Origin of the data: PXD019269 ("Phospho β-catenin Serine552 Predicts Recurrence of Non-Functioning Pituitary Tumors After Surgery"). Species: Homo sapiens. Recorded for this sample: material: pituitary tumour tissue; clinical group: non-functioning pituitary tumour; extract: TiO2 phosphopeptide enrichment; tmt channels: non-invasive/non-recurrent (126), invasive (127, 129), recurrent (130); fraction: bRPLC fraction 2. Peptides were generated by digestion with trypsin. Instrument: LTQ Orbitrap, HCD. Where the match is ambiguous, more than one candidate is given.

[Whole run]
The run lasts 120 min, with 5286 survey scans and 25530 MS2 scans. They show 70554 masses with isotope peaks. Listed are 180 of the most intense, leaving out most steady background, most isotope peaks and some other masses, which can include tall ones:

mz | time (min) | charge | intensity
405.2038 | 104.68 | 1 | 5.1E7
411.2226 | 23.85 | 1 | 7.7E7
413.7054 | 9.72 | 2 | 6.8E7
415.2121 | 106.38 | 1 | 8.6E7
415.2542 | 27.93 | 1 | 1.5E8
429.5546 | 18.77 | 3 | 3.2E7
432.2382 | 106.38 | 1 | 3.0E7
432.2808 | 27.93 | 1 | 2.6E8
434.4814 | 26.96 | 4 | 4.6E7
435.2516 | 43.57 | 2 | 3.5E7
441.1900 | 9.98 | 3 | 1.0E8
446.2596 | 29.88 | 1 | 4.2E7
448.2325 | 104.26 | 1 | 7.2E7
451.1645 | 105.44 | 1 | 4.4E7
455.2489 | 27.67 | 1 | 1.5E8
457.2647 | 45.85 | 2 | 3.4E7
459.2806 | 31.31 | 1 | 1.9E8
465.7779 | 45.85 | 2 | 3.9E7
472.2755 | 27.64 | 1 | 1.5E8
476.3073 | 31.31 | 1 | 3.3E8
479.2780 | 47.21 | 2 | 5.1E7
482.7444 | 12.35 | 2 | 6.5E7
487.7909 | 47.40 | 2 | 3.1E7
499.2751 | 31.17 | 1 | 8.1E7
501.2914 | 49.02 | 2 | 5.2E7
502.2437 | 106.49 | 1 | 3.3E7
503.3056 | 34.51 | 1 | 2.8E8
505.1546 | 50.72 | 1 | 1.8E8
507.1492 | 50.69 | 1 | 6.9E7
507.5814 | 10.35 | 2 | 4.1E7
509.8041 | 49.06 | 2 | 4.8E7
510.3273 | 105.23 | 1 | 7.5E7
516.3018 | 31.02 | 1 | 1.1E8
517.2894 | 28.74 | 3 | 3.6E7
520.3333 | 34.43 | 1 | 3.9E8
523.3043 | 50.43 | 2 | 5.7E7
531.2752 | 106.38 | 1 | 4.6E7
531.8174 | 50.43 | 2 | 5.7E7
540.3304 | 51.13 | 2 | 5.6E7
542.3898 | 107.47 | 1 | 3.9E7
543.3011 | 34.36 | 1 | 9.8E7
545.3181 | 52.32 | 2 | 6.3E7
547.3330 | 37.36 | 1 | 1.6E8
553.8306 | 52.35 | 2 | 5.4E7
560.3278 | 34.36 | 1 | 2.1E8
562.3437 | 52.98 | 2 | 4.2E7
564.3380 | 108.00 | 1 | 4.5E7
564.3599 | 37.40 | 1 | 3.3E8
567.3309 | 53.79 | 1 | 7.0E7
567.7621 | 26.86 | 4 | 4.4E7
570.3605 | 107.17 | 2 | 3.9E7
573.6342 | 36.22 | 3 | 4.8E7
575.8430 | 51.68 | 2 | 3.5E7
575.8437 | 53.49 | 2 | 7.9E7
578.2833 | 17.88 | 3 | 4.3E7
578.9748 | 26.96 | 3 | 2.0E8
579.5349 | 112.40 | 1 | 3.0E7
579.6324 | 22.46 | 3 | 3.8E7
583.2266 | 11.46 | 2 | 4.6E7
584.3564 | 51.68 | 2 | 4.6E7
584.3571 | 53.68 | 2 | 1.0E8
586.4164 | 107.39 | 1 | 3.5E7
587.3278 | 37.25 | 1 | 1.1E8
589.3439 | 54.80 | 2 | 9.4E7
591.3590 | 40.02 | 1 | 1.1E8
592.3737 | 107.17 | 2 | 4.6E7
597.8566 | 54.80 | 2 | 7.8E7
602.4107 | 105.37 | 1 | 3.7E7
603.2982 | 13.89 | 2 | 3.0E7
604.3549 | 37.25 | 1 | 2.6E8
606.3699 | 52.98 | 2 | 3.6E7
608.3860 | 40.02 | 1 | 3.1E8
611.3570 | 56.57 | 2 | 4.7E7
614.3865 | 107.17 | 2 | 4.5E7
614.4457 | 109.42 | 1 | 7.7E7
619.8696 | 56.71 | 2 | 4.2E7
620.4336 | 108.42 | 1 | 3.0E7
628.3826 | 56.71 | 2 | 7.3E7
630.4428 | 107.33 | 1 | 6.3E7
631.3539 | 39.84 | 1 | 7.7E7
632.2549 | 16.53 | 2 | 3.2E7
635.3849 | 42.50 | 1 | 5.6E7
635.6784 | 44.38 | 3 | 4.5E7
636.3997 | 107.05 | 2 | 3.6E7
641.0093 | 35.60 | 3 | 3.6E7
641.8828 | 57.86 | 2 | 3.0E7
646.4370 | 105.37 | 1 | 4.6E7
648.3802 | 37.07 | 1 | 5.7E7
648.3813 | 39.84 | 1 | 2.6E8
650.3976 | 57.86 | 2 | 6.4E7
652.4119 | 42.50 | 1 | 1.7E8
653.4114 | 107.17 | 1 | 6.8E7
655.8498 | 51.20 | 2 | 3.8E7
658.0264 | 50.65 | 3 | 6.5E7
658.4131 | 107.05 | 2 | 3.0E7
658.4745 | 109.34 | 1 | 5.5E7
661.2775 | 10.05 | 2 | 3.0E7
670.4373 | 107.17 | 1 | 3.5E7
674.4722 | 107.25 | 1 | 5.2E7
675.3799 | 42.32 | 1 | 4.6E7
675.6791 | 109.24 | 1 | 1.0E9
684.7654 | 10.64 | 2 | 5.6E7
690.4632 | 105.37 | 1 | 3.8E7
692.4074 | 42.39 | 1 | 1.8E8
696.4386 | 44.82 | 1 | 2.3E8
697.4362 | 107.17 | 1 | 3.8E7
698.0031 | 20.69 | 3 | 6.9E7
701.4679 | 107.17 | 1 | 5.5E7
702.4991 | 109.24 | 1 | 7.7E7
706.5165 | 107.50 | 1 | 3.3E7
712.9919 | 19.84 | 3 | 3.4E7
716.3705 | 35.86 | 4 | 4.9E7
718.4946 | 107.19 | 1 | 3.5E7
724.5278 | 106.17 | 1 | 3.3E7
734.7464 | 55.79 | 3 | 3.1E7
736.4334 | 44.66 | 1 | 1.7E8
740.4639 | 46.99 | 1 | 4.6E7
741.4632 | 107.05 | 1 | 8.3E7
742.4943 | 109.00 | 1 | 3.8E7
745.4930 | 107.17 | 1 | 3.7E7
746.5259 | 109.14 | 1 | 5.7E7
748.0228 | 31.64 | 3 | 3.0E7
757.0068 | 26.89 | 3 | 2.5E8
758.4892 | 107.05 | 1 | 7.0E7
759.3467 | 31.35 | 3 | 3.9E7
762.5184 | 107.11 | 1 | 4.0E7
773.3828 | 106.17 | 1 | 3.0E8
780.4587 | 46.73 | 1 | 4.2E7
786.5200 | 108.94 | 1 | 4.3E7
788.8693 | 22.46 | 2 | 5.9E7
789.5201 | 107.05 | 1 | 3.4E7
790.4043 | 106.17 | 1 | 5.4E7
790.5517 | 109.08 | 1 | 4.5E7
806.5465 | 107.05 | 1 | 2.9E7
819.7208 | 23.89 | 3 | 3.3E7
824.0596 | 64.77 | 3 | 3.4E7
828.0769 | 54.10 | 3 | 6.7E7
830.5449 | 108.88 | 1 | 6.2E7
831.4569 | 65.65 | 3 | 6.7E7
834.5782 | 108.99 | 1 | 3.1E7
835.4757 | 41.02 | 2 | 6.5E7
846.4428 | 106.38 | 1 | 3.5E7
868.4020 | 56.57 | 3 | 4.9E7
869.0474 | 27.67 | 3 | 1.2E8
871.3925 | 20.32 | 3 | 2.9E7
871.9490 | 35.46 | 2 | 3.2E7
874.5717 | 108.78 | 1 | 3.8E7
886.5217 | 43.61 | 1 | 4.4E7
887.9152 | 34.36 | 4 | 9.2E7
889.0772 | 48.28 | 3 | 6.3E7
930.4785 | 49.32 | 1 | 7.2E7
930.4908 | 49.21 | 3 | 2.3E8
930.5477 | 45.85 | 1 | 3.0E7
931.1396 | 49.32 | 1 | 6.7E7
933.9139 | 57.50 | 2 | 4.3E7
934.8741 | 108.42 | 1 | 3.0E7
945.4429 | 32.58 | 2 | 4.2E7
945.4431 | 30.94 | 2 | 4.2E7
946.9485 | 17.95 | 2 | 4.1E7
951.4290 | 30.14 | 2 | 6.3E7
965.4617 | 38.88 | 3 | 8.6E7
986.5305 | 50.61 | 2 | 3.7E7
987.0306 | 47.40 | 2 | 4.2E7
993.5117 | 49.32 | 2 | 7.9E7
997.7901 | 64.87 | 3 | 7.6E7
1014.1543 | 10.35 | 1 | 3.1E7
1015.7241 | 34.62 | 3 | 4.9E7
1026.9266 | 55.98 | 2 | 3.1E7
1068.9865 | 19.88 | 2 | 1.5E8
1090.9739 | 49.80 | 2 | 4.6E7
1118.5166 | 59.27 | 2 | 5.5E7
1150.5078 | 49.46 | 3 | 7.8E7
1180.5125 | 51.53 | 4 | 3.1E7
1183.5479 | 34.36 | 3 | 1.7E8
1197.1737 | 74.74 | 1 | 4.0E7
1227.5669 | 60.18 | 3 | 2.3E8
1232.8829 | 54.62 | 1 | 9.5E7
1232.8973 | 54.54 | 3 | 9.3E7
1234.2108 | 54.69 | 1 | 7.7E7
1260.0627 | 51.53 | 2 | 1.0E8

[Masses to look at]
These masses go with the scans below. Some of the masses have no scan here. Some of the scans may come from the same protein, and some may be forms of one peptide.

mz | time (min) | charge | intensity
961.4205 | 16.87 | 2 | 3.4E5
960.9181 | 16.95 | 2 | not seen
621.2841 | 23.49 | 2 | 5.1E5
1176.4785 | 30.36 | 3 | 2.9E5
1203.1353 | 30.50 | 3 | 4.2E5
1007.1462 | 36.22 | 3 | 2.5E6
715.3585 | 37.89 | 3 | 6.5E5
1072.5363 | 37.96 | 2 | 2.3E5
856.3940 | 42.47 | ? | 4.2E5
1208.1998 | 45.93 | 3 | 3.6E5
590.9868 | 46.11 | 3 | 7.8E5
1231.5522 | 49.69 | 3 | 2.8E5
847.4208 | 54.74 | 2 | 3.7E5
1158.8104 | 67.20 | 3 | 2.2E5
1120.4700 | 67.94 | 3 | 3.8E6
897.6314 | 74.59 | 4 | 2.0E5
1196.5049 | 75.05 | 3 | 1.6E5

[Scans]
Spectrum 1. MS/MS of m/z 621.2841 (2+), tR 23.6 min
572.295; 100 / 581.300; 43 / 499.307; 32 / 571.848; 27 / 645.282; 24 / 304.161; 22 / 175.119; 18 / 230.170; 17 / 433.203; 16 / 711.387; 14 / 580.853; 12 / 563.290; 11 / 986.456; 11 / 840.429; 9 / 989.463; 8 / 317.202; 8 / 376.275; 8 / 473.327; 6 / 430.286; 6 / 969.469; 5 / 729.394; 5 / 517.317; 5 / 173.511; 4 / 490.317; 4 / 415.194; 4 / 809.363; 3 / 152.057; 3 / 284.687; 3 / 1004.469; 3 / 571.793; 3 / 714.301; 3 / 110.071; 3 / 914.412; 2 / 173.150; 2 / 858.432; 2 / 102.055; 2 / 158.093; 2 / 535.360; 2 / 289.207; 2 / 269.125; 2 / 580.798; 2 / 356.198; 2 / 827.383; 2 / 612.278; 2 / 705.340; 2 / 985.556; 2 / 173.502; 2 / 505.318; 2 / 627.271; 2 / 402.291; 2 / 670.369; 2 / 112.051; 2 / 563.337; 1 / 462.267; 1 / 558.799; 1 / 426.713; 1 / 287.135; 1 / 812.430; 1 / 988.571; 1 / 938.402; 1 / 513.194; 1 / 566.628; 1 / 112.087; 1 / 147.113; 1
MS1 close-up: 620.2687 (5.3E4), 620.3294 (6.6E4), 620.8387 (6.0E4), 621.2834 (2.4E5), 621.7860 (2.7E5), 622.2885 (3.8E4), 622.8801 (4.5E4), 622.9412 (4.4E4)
Match: [TMT6plex]-SLS[Phospho]PDEER
Match probability: 0.99
From: Telomere-associated protein RIF1 (RIF1, Q5UIP0)
Peak assignments:
102.055 → immonium E
112.087 → immonium R-NH3
158.093 → y1-NH3
175.119 → y1
230.170 → intact tag
287.135 → y2-NH3
289.207 → a1
304.161 → y2
317.202 → b1
402.291 → a2
415.194 → y3-H2O
430.286 → b2
433.203 → y3
499.307 → b3-H3PO4
572.295 → precursor-H3PO4++
612.278 → precursor-H2O++
627.271 → y5-H2O
645.282 → y5
711.387 → b5-H3PO4
714.301 → y6-H3PO4
809.363 → b5
827.383 → y7-H3PO4
840.429 → b6-H3PO4
938.402 → b6
969.469 → b7-H3PO4

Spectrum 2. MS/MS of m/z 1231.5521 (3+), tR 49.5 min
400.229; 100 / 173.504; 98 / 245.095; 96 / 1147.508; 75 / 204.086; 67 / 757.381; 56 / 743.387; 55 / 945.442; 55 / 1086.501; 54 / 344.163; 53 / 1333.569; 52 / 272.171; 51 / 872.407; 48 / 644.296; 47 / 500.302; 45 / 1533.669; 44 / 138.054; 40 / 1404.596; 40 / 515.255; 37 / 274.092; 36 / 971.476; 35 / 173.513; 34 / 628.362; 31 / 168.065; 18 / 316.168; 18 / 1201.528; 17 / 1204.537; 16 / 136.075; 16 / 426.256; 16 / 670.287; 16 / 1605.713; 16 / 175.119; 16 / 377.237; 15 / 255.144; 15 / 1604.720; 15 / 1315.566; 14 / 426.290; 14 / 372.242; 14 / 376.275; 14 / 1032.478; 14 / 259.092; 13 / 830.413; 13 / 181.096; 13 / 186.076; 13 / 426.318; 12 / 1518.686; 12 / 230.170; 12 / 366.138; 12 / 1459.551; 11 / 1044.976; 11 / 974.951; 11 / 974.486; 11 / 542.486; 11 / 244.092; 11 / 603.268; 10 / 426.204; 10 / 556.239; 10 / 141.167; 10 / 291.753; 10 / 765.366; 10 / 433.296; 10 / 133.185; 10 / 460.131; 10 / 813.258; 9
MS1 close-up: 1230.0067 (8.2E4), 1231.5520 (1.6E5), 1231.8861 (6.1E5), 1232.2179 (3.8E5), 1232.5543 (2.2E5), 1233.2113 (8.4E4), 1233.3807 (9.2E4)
Match: [TMT6plex]-AAQQDSDSDGEALGGNPM[Oxidation]VAGFQDDVDLEDQPR
Match probability: 0.99
From: Rab-like protein 6 (RABL6, Q3YEC7)
Peak assignments:
175.119 → y1
230.170 → intact tag
244.092 → int QD
245.095 → int PM[Oxidation]
255.144 → y2-NH3
272.171 → y2
344.163 → int PM[Oxidation]V
372.242 → b2
400.229 → y3
500.302 → b3
515.255 → y4
628.362 → b4
644.296 → y5
743.387 → b5
757.381 → y6
830.413 → b6
872.407 → y7
945.442 → b7
971.476 → y8
1032.478 → b8
1086.501 → y9
1147.508 → b9
1201.528 → y10
1204.537 → b10
1315.566 → b11-H2O
1333.569 → b11
1404.596 → b12
1533.669 → y13
1604.720 → y14
1605.713 → y14 isotope

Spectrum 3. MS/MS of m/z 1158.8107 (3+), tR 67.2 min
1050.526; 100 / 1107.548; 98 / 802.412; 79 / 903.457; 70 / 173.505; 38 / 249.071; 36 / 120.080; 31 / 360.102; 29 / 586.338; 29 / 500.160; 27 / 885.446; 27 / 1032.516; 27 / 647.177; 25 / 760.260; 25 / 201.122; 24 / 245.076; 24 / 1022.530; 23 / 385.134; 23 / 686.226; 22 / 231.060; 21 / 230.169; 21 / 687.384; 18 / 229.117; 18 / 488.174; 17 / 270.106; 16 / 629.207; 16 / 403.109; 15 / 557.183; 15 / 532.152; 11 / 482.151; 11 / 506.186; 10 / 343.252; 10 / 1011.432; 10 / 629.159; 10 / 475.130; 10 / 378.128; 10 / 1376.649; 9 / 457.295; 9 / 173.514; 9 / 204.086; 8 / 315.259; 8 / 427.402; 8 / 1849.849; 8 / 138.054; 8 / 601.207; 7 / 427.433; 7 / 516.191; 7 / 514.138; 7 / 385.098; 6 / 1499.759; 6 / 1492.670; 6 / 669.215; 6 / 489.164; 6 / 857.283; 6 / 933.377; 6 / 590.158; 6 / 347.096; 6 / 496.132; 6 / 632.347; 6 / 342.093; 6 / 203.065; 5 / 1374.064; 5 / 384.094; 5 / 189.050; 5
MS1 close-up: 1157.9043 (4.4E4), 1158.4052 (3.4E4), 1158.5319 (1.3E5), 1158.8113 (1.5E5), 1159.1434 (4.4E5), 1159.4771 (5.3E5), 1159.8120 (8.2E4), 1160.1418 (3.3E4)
Match: [TMT6plex]-INETDTFGPGDDDEIQFDDIGDDDEDIDD
Match probability: 0.90
From: Eukaryotic translation initiation factor 1A, Y-chromosomal (EIF1AY, O14602) (or a close relative)
Peak assignments:
120.080 → immonium F
201.122 → int DI-CO
229.117 → int DI
230.169 → intact tag
231.060 → y2-H2O
245.076 → int DE
249.071 → y2
270.106 → int PGD
315.259 → a1
342.093 → int DDE-H2O
343.252 → b1
360.102 → int DDE
378.128 → int FDD
385.134 → int PGDD
403.109 → int GDDD
457.295 → b2
475.130 → int DDDE
500.160 → int PGDDD
506.186 → int QFDD
586.338 → b3
629.207 → int PGDDDE
687.384 → b4
802.412 → b5
885.446 → b6-H2O
903.457 → b6
1022.530 → a7
1032.516 → b7-H2O
1050.526 → b7
1107.548 → b8
1376.649 → b11

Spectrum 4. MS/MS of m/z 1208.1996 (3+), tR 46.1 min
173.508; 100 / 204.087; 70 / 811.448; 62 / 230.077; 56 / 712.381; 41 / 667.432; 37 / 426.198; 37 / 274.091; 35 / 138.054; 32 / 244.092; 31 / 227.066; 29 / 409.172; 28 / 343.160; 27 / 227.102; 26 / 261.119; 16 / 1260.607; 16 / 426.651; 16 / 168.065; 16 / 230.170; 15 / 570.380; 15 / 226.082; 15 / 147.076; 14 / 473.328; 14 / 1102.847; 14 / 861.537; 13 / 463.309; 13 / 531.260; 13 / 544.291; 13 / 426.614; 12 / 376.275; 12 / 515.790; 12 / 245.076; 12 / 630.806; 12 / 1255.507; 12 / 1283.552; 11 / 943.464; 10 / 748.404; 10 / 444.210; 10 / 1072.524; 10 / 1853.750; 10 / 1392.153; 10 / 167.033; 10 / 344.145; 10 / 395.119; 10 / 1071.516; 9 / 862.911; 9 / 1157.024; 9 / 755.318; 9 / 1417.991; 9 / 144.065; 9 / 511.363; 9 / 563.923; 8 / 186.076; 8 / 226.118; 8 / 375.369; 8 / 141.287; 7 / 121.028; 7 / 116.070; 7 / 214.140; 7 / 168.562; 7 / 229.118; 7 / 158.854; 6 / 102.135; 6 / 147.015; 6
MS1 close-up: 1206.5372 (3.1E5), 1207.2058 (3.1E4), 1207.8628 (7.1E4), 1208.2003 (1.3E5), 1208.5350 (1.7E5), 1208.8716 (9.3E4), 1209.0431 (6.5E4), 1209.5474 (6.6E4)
Match: [TMT6plex]-ADDFPVRDDPS[Phospho]DVT[Phospho]DEDEGPAEPPPPPK[TMT6plex]
Match probability: 0.90
From: Rab-like protein 6 (RABL6, Q3YEC7)
Peak assignments:
230.170 → intact tag
376.275 → y1
473.328 → y2
531.260 → b3
570.380 → y3
630.806 → b9++
667.432 → y4
861.537 → y6
943.464 → y16-H3PO4++
1260.607 → b9

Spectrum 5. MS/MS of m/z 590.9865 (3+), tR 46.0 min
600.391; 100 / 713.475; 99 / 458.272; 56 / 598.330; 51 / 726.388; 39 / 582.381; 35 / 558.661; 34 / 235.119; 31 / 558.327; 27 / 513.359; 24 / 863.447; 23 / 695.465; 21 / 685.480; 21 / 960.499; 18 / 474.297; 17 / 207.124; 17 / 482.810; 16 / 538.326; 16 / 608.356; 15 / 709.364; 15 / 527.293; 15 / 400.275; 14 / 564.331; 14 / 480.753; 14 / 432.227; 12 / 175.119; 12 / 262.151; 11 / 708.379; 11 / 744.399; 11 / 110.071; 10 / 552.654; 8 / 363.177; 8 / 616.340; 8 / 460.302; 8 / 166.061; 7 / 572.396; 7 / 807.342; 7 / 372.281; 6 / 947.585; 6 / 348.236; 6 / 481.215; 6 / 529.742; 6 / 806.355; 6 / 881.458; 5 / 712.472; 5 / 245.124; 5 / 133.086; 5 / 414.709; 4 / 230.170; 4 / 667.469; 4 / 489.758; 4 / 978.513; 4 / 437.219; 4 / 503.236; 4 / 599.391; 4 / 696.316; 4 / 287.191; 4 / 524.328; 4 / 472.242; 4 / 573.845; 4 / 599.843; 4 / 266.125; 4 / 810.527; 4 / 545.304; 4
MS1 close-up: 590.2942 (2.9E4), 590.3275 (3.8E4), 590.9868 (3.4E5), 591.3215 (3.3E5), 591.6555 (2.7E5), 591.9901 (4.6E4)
Match: [TMT6plex]-GILSLPHQAS[Phospho]PVSR
Match probability: 0.99
From: E3 SUMO-protein ligase PIAS1 (PIAS1, O75925)
Peak assignments:
110.071 → immonium H
175.119 → y1
207.124 → int PH-CO
230.170 → intact tag
235.119 → int PH
245.124 → y2-NH3
262.151 → y2
266.125 → int HQ
287.191 → b1
363.177 → int PHQ
372.281 → a2
400.275 → b2
432.227 → y8-H3PO4++
458.272 → y4
474.297 → b7++
480.753 → y9-H3PO4++
481.215 → y8++
513.359 → b3
527.293 → y5-H3PO4
529.742 → y9++
538.326 → b8++
558.327 → precursor-H3PO4+++
558.661 → precursor-H3PO4+++ isotope
572.396 → a4
573.845 → b9++
582.381 → b4-H2O
598.330 → y6-H3PO4
600.391 → b4
608.356 → b10-H3PO4++
685.480 → a5
695.465 → b5-H2O
713.475 → b5
726.388 → y7-H3PO4
806.355 → y7-H2O
807.342 → y7-NH3
810.527 → b6
863.447 → y8-H3PO4
947.585 → b7
960.499 → y9-H3PO4

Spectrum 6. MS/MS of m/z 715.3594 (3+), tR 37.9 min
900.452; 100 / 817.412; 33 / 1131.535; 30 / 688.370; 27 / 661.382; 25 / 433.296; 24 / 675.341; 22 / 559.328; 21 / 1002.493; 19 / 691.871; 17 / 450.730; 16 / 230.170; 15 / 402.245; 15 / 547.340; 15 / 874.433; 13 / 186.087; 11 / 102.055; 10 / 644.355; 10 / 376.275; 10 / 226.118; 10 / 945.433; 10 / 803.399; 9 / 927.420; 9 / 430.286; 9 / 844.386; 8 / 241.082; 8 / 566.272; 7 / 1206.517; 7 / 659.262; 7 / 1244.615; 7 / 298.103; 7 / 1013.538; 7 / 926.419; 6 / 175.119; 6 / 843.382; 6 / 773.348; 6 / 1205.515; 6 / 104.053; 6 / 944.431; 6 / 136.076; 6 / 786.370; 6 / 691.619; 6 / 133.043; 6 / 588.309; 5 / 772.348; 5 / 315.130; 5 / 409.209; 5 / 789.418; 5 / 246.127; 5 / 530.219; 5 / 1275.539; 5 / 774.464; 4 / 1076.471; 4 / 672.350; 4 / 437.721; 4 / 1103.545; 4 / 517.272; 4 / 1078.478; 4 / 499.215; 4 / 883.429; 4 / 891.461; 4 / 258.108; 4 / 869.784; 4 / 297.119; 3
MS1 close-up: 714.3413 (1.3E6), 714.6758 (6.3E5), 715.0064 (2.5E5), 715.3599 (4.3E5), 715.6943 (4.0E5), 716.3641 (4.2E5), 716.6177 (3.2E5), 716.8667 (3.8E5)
Match: [TMT6plex]-SLEEEGQELPQSADVQR
Match probability: 0.99
From: Nestin (NES, P48681)
Peak assignments:
102.055 → immonium E
175.119 → y1
186.087 → int GQ
226.118 → int PQ
230.170 → intact tag
258.108 → int QE
297.119 → int EGQ-H2O
315.130 → int EGQ
402.245 → y3
430.286 → b2
450.730 → y8++
499.215 → int PQSAD
517.272 → y4
559.328 → b3
588.309 → y5
675.341 → y6
688.370 → b4
786.370 → y7-NH3
789.418 → a5
803.399 → y7
817.412 → b5
874.433 → b6
883.429 → y8-NH3
900.452 → y8
1002.493 → b7
1013.538 → y9
1103.545 → a8
1131.535 → b8
1244.615 → b9

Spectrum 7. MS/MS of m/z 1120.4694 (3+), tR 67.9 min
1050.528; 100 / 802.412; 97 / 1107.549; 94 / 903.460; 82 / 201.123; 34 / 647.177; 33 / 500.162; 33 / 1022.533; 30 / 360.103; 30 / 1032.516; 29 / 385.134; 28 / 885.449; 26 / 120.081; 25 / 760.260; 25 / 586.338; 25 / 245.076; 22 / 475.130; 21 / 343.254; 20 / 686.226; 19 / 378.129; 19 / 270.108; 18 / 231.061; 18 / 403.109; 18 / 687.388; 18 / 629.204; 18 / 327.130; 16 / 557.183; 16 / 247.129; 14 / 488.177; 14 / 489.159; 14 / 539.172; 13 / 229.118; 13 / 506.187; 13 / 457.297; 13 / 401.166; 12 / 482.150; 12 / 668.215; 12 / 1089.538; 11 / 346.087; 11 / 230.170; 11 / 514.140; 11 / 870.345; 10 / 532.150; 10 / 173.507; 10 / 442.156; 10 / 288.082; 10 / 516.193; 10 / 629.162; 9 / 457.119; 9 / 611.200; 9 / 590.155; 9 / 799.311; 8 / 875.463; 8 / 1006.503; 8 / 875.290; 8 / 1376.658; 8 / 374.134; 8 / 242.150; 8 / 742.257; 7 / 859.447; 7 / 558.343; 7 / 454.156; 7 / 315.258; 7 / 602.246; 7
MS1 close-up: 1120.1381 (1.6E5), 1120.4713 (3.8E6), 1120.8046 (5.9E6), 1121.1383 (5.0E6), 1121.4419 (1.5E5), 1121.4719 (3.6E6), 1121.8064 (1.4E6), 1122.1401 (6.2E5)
Compared with scan 3, this peptide measures about 115.02 Da lighter. The peaks in common include scan 3's b2, b3, b4, b5, b6, b7, b8 and b11.
Match: [TMT6plex]-INETDTFGPGDDDEIQFDDIGDDDEDID
Match probability: 0.90
From: Eukaryotic translation initiation factor 1A, Y-chromosomal (EIF1AY, O14602) (or a close relative)
Peak assignments:
120.081 → immonium F
229.118 → y2-H2O
230.170 → intact tag
231.061 → int DD
242.150 → int IQ
245.076 → int DE
247.129 → y2
270.108 → int PGD
288.082 → int GDD
315.258 → a1
327.130 → int GPGD
343.254 → b1
346.087 → int DDD
360.103 → int DDE
378.129 → int FDD
385.134 → int PGDD
401.166 → int DDIG
403.109 → int GDDD
457.297 → b2
475.130 → int DDDE
500.162 → int PGDDD
506.187 → int QFDD
558.343 → a3
586.338 → b3
629.204 → int PGDDDE
687.388 → b4
802.412 → b5
875.290 → y8-H2O
875.463 → a6
885.449 → b6-H2O
903.460 → b6
1022.533 → a7
1032.516 → b7-H2O
1050.528 → b7
1089.538 → b8-H2O
1107.549 → b8
1376.658 → b11

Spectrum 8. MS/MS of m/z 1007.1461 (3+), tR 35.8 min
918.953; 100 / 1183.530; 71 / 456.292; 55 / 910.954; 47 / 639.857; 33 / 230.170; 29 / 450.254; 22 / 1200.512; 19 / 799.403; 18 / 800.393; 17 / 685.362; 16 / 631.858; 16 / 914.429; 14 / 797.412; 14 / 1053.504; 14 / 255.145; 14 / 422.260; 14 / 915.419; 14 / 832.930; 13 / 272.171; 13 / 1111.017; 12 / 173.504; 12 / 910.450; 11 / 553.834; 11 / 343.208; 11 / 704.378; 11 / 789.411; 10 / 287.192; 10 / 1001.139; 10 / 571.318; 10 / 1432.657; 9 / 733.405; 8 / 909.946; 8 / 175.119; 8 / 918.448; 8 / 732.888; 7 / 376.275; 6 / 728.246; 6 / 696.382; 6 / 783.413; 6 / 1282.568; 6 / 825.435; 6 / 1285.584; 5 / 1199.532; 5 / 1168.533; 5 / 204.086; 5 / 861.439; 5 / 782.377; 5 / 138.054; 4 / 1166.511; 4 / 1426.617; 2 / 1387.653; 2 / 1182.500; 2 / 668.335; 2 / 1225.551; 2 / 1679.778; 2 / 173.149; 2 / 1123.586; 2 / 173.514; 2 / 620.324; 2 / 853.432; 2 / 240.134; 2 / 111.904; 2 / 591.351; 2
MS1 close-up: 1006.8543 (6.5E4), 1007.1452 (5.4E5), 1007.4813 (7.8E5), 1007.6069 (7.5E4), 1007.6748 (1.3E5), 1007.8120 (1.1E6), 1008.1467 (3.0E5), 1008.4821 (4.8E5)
Match: unknown

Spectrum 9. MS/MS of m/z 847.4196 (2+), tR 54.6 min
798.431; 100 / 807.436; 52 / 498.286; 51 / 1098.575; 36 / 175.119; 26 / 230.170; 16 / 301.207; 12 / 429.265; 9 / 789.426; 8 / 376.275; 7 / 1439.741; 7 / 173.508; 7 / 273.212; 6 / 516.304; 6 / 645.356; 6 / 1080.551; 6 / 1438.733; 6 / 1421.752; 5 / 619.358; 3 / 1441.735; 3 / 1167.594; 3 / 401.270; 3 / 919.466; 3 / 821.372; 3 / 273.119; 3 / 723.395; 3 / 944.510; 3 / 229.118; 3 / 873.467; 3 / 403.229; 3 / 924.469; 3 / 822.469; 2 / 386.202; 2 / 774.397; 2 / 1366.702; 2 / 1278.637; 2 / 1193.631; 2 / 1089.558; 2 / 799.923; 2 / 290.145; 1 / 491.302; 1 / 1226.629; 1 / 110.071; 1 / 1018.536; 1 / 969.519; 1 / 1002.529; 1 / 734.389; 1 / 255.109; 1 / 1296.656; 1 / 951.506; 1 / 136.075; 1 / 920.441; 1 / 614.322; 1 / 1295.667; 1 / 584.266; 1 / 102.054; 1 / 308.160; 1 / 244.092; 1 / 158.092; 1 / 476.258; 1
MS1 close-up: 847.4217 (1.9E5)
Match: [TMT6plex]-AQS[Phospho]PGAVEEILDR
Match probability: 0.99
From: BET1-like protein (BET1L, Q9NYM9)
Peak assignments:
102.054 → immonium E
158.092 → y1-NH3
175.119 → y1
229.118 → int VE
230.170 → intact tag
273.119 → y2-NH3
273.212 → a1
290.145 → y2
301.207 → b1
386.202 → y3-NH3
401.270 → a2
403.229 → y3
429.265 → b2
498.286 → b3-H3PO4
645.356 → y5
723.395 → b6-H3PO4
774.397 → y6
798.431 → precursor-H3PO4++
821.372 → b6
822.469 → b7-H3PO4
873.467 → y7
920.441 → b7
944.510 → y8
951.506 → b8-H3PO4
1080.551 → b9-H3PO4
1098.575 → y10
1167.594 → y11-H3PO4
1193.631 → b10-H3PO4
1295.667 → y12-H3PO4
1421.752 → b12-H3PO4

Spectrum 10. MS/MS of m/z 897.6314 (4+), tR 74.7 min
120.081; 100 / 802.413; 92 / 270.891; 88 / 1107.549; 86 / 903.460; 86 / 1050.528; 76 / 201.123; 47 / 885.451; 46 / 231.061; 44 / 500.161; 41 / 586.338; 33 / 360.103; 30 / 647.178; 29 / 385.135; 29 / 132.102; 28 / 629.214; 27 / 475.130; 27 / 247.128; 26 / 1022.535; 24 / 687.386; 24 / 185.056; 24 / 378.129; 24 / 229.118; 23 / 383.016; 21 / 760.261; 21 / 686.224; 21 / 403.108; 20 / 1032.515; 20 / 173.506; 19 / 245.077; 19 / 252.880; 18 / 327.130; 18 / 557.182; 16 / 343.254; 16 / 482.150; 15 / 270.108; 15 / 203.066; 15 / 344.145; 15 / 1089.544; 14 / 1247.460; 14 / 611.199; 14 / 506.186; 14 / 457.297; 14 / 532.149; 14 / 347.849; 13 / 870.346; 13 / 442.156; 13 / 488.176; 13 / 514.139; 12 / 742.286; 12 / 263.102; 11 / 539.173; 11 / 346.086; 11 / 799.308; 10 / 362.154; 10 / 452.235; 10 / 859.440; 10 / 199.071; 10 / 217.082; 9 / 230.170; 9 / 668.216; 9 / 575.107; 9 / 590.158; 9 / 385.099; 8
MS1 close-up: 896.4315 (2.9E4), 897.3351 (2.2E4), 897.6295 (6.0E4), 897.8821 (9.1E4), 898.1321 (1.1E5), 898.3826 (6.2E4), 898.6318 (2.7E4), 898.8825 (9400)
Compared with scan 3, the neutral mass is about 113.09 Da heavier. The peaks in common include scan 3's b1, b2, b3, b4, b5, b6, b7 and b8. Shifted by that mass: that scan's y2 to 362.154 (y3 here).
Match: [TMT6plex]-INETDTFGPGDDDEIQFDDIGDDDEDIDDI
Match probability: 0.90
From: Eukaryotic translation initiation factor 1A, Y-chromosomal (EIF1AY, O14602) (or a close relative)
Peak assignments:
120.081 → immonium F
132.102 → y1
199.071 → int TD-H2O
203.066 → int DD-CO
217.082 → int TD
229.118 → y2-H2O
230.170 → intact tag
231.061 → int DD
245.077 → int DE
247.128 → y2
263.102 → int FD
270.108 → int PGD
327.130 → int GPGD
343.254 → b1
344.145 → y3-H2O
346.086 → int DDD
360.103 → int DDE
362.154 → y3
378.129 → int FDD
385.135 → int PGDD
403.108 → int GDDD
457.297 → b2
475.130 → int DDDE
500.161 → int PGDDD
506.186 → int QFDD
586.338 → b3
687.386 → b4
802.413 → b5
885.451 → b6-H2O
903.460 → b6
1022.535 → a7
1032.515 → b7-H2O
1050.528 → b7
1089.544 → b8-H2O
1107.549 → b8

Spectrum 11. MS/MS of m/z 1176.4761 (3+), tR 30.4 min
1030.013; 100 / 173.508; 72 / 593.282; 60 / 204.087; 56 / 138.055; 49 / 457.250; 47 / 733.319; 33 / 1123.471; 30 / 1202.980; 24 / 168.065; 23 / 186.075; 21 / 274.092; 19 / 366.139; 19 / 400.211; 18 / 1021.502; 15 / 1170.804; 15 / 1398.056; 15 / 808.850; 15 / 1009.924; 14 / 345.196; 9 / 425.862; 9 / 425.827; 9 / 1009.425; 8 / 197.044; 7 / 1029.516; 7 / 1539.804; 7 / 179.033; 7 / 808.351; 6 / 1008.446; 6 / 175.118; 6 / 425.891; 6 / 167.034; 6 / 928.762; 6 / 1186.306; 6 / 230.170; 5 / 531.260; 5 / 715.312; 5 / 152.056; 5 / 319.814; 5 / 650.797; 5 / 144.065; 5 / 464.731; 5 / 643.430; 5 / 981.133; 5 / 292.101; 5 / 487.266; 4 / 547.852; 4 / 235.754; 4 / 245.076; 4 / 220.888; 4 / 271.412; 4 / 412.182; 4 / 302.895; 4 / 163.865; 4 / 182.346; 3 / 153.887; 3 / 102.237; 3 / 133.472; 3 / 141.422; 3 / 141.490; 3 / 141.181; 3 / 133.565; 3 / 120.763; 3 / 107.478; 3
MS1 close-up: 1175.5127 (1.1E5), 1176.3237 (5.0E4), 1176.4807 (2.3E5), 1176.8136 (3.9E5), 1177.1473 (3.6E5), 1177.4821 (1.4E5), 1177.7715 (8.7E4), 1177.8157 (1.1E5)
Match: [TMT6plex]-DGESDGFADEEESGEEGEEDQEEGREPGAGR
Match probability: 0.90
From: Nestin (NES, P48681)
Peak assignments:
175.118 → y1
230.170 → intact tag
345.196 → b1
400.211 → y8++
457.250 → y5
464.731 → y9++
531.260 → b3
593.282 → y11++
650.797 → y12++
715.312 → y13++
733.319 → b5
808.351 → y15++
1008.446 → b8
1009.425 → y19++
1009.924 → y19++ isotope
1123.471 → b9
1170.804 → precursor-NH3+++
1202.980 → y22++
1398.056 → y26++

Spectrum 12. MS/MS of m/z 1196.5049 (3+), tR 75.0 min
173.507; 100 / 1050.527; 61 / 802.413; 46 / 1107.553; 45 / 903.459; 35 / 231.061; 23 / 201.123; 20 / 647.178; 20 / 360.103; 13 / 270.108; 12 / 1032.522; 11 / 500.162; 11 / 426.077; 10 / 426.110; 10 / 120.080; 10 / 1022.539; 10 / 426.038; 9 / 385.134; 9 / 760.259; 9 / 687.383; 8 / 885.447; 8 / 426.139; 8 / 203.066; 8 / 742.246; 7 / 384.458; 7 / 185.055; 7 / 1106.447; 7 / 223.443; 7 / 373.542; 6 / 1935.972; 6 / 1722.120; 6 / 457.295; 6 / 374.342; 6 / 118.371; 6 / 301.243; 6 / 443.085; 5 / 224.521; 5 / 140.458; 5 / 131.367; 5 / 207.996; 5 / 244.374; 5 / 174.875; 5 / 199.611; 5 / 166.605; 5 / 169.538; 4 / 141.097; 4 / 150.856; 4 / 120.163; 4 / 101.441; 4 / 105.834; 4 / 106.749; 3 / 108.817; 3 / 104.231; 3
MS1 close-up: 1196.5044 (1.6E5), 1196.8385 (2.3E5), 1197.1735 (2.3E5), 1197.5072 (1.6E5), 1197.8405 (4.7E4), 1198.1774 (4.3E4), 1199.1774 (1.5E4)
Same neutral mass as scan 10, at another charge and at about the same time. Shared peaks include scan 10's b2, b4, b5, b6, b7 and b8.
Match: [TMT6plex]-INETDTFGPGDDDEIQFDDIGDDDEDIDDI
Match probability: 0.60
From: Eukaryotic translation initiation factor 1A, Y-chromosomal (EIF1AY, O14602) (or a close relative), if the peptide is right
Peak assignments:
120.080 → immonium F
270.108 → int PGD
360.103 → int DDE
385.134 → int PGDD
457.295 → b2
500.162 → int PGDDD
687.383 → b4
802.413 → b5
885.447 → b6-H2O
903.459 → b6
1022.539 → a7
1032.522 → b7-H2O
1050.527 → b7
1107.553 → b8

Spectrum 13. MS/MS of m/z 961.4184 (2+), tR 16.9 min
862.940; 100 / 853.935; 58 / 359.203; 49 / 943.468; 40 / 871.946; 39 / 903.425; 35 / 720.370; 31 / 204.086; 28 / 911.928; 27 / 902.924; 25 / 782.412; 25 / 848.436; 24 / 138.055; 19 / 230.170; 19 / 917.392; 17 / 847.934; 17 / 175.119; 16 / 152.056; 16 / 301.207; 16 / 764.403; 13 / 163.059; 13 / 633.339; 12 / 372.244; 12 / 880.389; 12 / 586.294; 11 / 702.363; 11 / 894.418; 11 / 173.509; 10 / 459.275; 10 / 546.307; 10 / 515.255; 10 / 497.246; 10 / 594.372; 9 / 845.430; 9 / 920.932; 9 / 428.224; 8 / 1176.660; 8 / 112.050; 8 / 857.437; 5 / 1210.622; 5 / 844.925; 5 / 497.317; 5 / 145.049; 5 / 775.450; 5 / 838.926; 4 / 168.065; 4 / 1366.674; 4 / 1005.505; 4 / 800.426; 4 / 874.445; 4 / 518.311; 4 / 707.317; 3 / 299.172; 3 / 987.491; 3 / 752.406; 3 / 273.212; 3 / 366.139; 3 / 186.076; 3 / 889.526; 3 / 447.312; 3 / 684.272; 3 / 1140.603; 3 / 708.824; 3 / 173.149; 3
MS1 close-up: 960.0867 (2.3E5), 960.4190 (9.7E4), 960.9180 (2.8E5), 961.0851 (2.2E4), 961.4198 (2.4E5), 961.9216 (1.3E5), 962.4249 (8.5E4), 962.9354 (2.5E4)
Match: [TMT6plex]-AASSSSPGS[Phospho]PVASS[Phospho]PSR isolated at M+1
Match probability: 0.98
From: Golgi-specific brefeldin A-resistance guanine nucleotide exchange factor 1 (GBF1, Q92538)
Peak assignments:
175.119 → y1
230.170 → intact tag
273.212 → a1
301.207 → b1
359.203 → y3
372.244 → b2
428.224 → y4-H3PO4
459.275 → b3
515.255 → y5-H3PO4
518.311 → a4
546.307 → b4
586.294 → y6-H3PO4
633.339 → b5
684.272 → y6
702.363 → b6-H2O
720.370 → b6
782.412 → y8-H3PO4
874.445 → b8
880.389 → y8
911.928 → precursor-H3PO4++
943.468 → b9-H3PO4
1210.622 → b12-H3PO4

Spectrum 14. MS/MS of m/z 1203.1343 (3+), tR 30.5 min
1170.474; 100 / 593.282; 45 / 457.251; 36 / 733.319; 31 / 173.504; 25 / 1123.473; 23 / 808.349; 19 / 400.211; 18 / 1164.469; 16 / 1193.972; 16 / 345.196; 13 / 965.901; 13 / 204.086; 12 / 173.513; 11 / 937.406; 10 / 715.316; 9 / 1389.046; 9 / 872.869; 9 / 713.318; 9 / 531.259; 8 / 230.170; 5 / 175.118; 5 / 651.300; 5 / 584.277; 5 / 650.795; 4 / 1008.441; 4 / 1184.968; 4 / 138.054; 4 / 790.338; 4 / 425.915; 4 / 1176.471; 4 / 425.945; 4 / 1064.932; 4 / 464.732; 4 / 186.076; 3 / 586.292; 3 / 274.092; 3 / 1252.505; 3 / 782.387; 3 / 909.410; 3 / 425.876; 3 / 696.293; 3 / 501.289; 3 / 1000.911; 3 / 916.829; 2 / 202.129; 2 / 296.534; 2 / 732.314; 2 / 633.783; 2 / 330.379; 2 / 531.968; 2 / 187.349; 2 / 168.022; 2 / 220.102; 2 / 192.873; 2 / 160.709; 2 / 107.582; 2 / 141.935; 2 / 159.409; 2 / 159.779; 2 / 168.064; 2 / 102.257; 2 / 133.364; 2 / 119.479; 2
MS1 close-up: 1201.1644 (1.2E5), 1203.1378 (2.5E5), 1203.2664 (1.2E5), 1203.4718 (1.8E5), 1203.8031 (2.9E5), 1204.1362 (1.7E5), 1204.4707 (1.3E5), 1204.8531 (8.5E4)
Compared with scan 11, the neutral mass is about 79.97 Da heavier. Shared peaks include that scan's y1, y5, y8++, y9++, y11++, y12++, y13++ and y15++.
Match: [TMT6plex]-DGESDGFADEEES[Phospho]GEEGEEDQEEGREPGAGR
Match probability: 0.99
From: Nestin (NES, P48681)
Peak assignments:
175.118 → y1
230.170 → intact tag
345.196 → b1
400.211 → y8++
457.251 → y5
464.732 → y9++
531.259 → b3
584.277 → y11-H2O++
586.292 → y6
593.282 → y11++
650.795 → y12++
651.300 → y12++ isotope
715.316 → y13++
733.319 → b5
782.387 → y8-NH3
790.338 → b6
808.349 → y15++
872.869 → y16++
909.410 → a7
937.406 → b7
965.901 → y18++
1008.441 → b8
1064.932 → y20-H3PO4++
1123.473 → b9
1170.474 → precursor-H3PO4+++
1193.972 → y22-H3PO4++
1252.505 → b10
1389.046 → y26-H3PO4++

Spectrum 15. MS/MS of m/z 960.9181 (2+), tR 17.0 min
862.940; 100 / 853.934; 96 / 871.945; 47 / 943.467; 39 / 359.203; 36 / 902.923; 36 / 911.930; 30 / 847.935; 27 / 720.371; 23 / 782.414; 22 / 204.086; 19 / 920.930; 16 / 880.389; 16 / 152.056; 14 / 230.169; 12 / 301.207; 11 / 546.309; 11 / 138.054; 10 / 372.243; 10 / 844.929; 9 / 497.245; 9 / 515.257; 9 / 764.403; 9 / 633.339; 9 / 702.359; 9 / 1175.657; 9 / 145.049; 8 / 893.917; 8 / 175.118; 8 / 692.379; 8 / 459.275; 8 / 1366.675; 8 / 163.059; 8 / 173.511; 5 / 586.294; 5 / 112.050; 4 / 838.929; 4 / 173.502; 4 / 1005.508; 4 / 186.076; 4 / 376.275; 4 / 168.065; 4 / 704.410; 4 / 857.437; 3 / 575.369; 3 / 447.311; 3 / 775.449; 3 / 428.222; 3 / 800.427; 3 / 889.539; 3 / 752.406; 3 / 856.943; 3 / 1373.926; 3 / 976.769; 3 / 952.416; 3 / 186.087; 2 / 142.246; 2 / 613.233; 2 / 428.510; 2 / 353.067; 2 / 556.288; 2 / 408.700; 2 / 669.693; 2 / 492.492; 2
Match: [TMT6plex]-AASSSSPGS[Phospho]PVASS[Phospho]PSR
Match probability: 0.95
From: Golgi-specific brefeldin A-resistance guanine nucleotide exchange factor 1 (GBF1, Q92538)
Peak assignments:
175.118 → y1
230.169 → intact tag
301.207 → b1
359.203 → y3
372.243 → b2
428.222 → y4-H3PO4
459.275 → b3
515.257 → y5-H3PO4
546.309 → b4
586.294 → y6-H3PO4
613.233 → y5
633.339 → b5
692.379 → a6
702.359 → b6-H2O
720.371 → b6
782.414 → y8-H3PO4
880.389 → y8
911.930 → precursor-H3PO4++
943.467 → b9-H3PO4

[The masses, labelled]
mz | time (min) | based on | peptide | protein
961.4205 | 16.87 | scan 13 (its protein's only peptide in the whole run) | [TMT6plex]-AASSSSPGS[Phospho]PVASS[Phospho]PSR isolated at M+1 | GBF1 (rests on one peptide)
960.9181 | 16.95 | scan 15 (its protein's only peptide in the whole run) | [TMT6plex]-AASSSSPGS[Phospho]PVASS[Phospho]PSR | GBF1 (rests on one peptide)
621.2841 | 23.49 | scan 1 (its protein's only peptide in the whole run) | [TMT6plex]-SLS[Phospho]PDEER | RIF1 (rests on one peptide)
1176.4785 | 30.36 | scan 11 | [TMT6plex]-DGESDGFADEEESGEEGEEDQEEGREPGAGR | NES
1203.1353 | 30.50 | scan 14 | [TMT6plex]-DGESDGFADEEES[Phospho]GEEGEEDQEEGREPGAGR | NES
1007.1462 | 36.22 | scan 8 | unassigned | -
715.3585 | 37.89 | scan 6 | [TMT6plex]-SLEEEGQELPQSADVQR | NES
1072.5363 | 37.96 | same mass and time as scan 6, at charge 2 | [TMT6plex]-SLEEEGQELPQSADVQR | NES
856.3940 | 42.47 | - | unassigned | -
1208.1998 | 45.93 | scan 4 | [TMT6plex]-ADDFPVRDDPS[Phospho]DVT[Phospho]DEDEGPAEPPPPPK[TMT6plex] | RABL6
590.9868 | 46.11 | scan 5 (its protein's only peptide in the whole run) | [TMT6plex]-GILSLPHQAS[Phospho]PVSR | PIAS1 (rests on one peptide)
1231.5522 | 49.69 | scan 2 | [TMT6plex]-AAQQDSDSDGEALGGNPM[Oxidation]VAGFQDDVDLEDQPR | RABL6
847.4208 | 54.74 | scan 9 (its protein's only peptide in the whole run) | [TMT6plex]-AQS[Phospho]PGAVEEILDR | BET1L (rests on one peptide)
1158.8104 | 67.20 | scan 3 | [TMT6plex]-INETDTFGPGDDDEIQFDDIGDDDEDIDD | EIF1AY (or a close relative)
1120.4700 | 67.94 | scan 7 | [TMT6plex]-INETDTFGPGDDDEIQFDDIGDDDEDID | EIF1AY (or a close relative)
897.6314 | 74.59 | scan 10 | [TMT6plex]-INETDTFGPGDDDEIQFDDIGDDDEDIDDI | EIF1AY (or a close relative)
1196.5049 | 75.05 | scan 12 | [TMT6plex]-INETDTFGPGDDDEIQFDDIGDDDEDIDDI (uncertain) | EIF1AY (or a close relative), if the peptide is right

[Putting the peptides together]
- Scans 2 and 4: 2 peptides of Rab-like protein 6 (RABL6, Q3YEC7). These scans cover residues 420-452 and 586-613 of its 729 residues.
- Scans 3, 7 and 10: 3 peptides of Eukaryotic translation initiation factor 1A, Y-chromosomal (EIF1AY, O14602). These scans cover residues 115-144 of its 144 residues. Each could also come from a close relative. Scan 12 may belong here too.
- Scans 6, 11 and 14: 2 peptides of Nestin (NES, P48681). These scans cover residues 934-950 and 1406-1436 of its 1621 residues.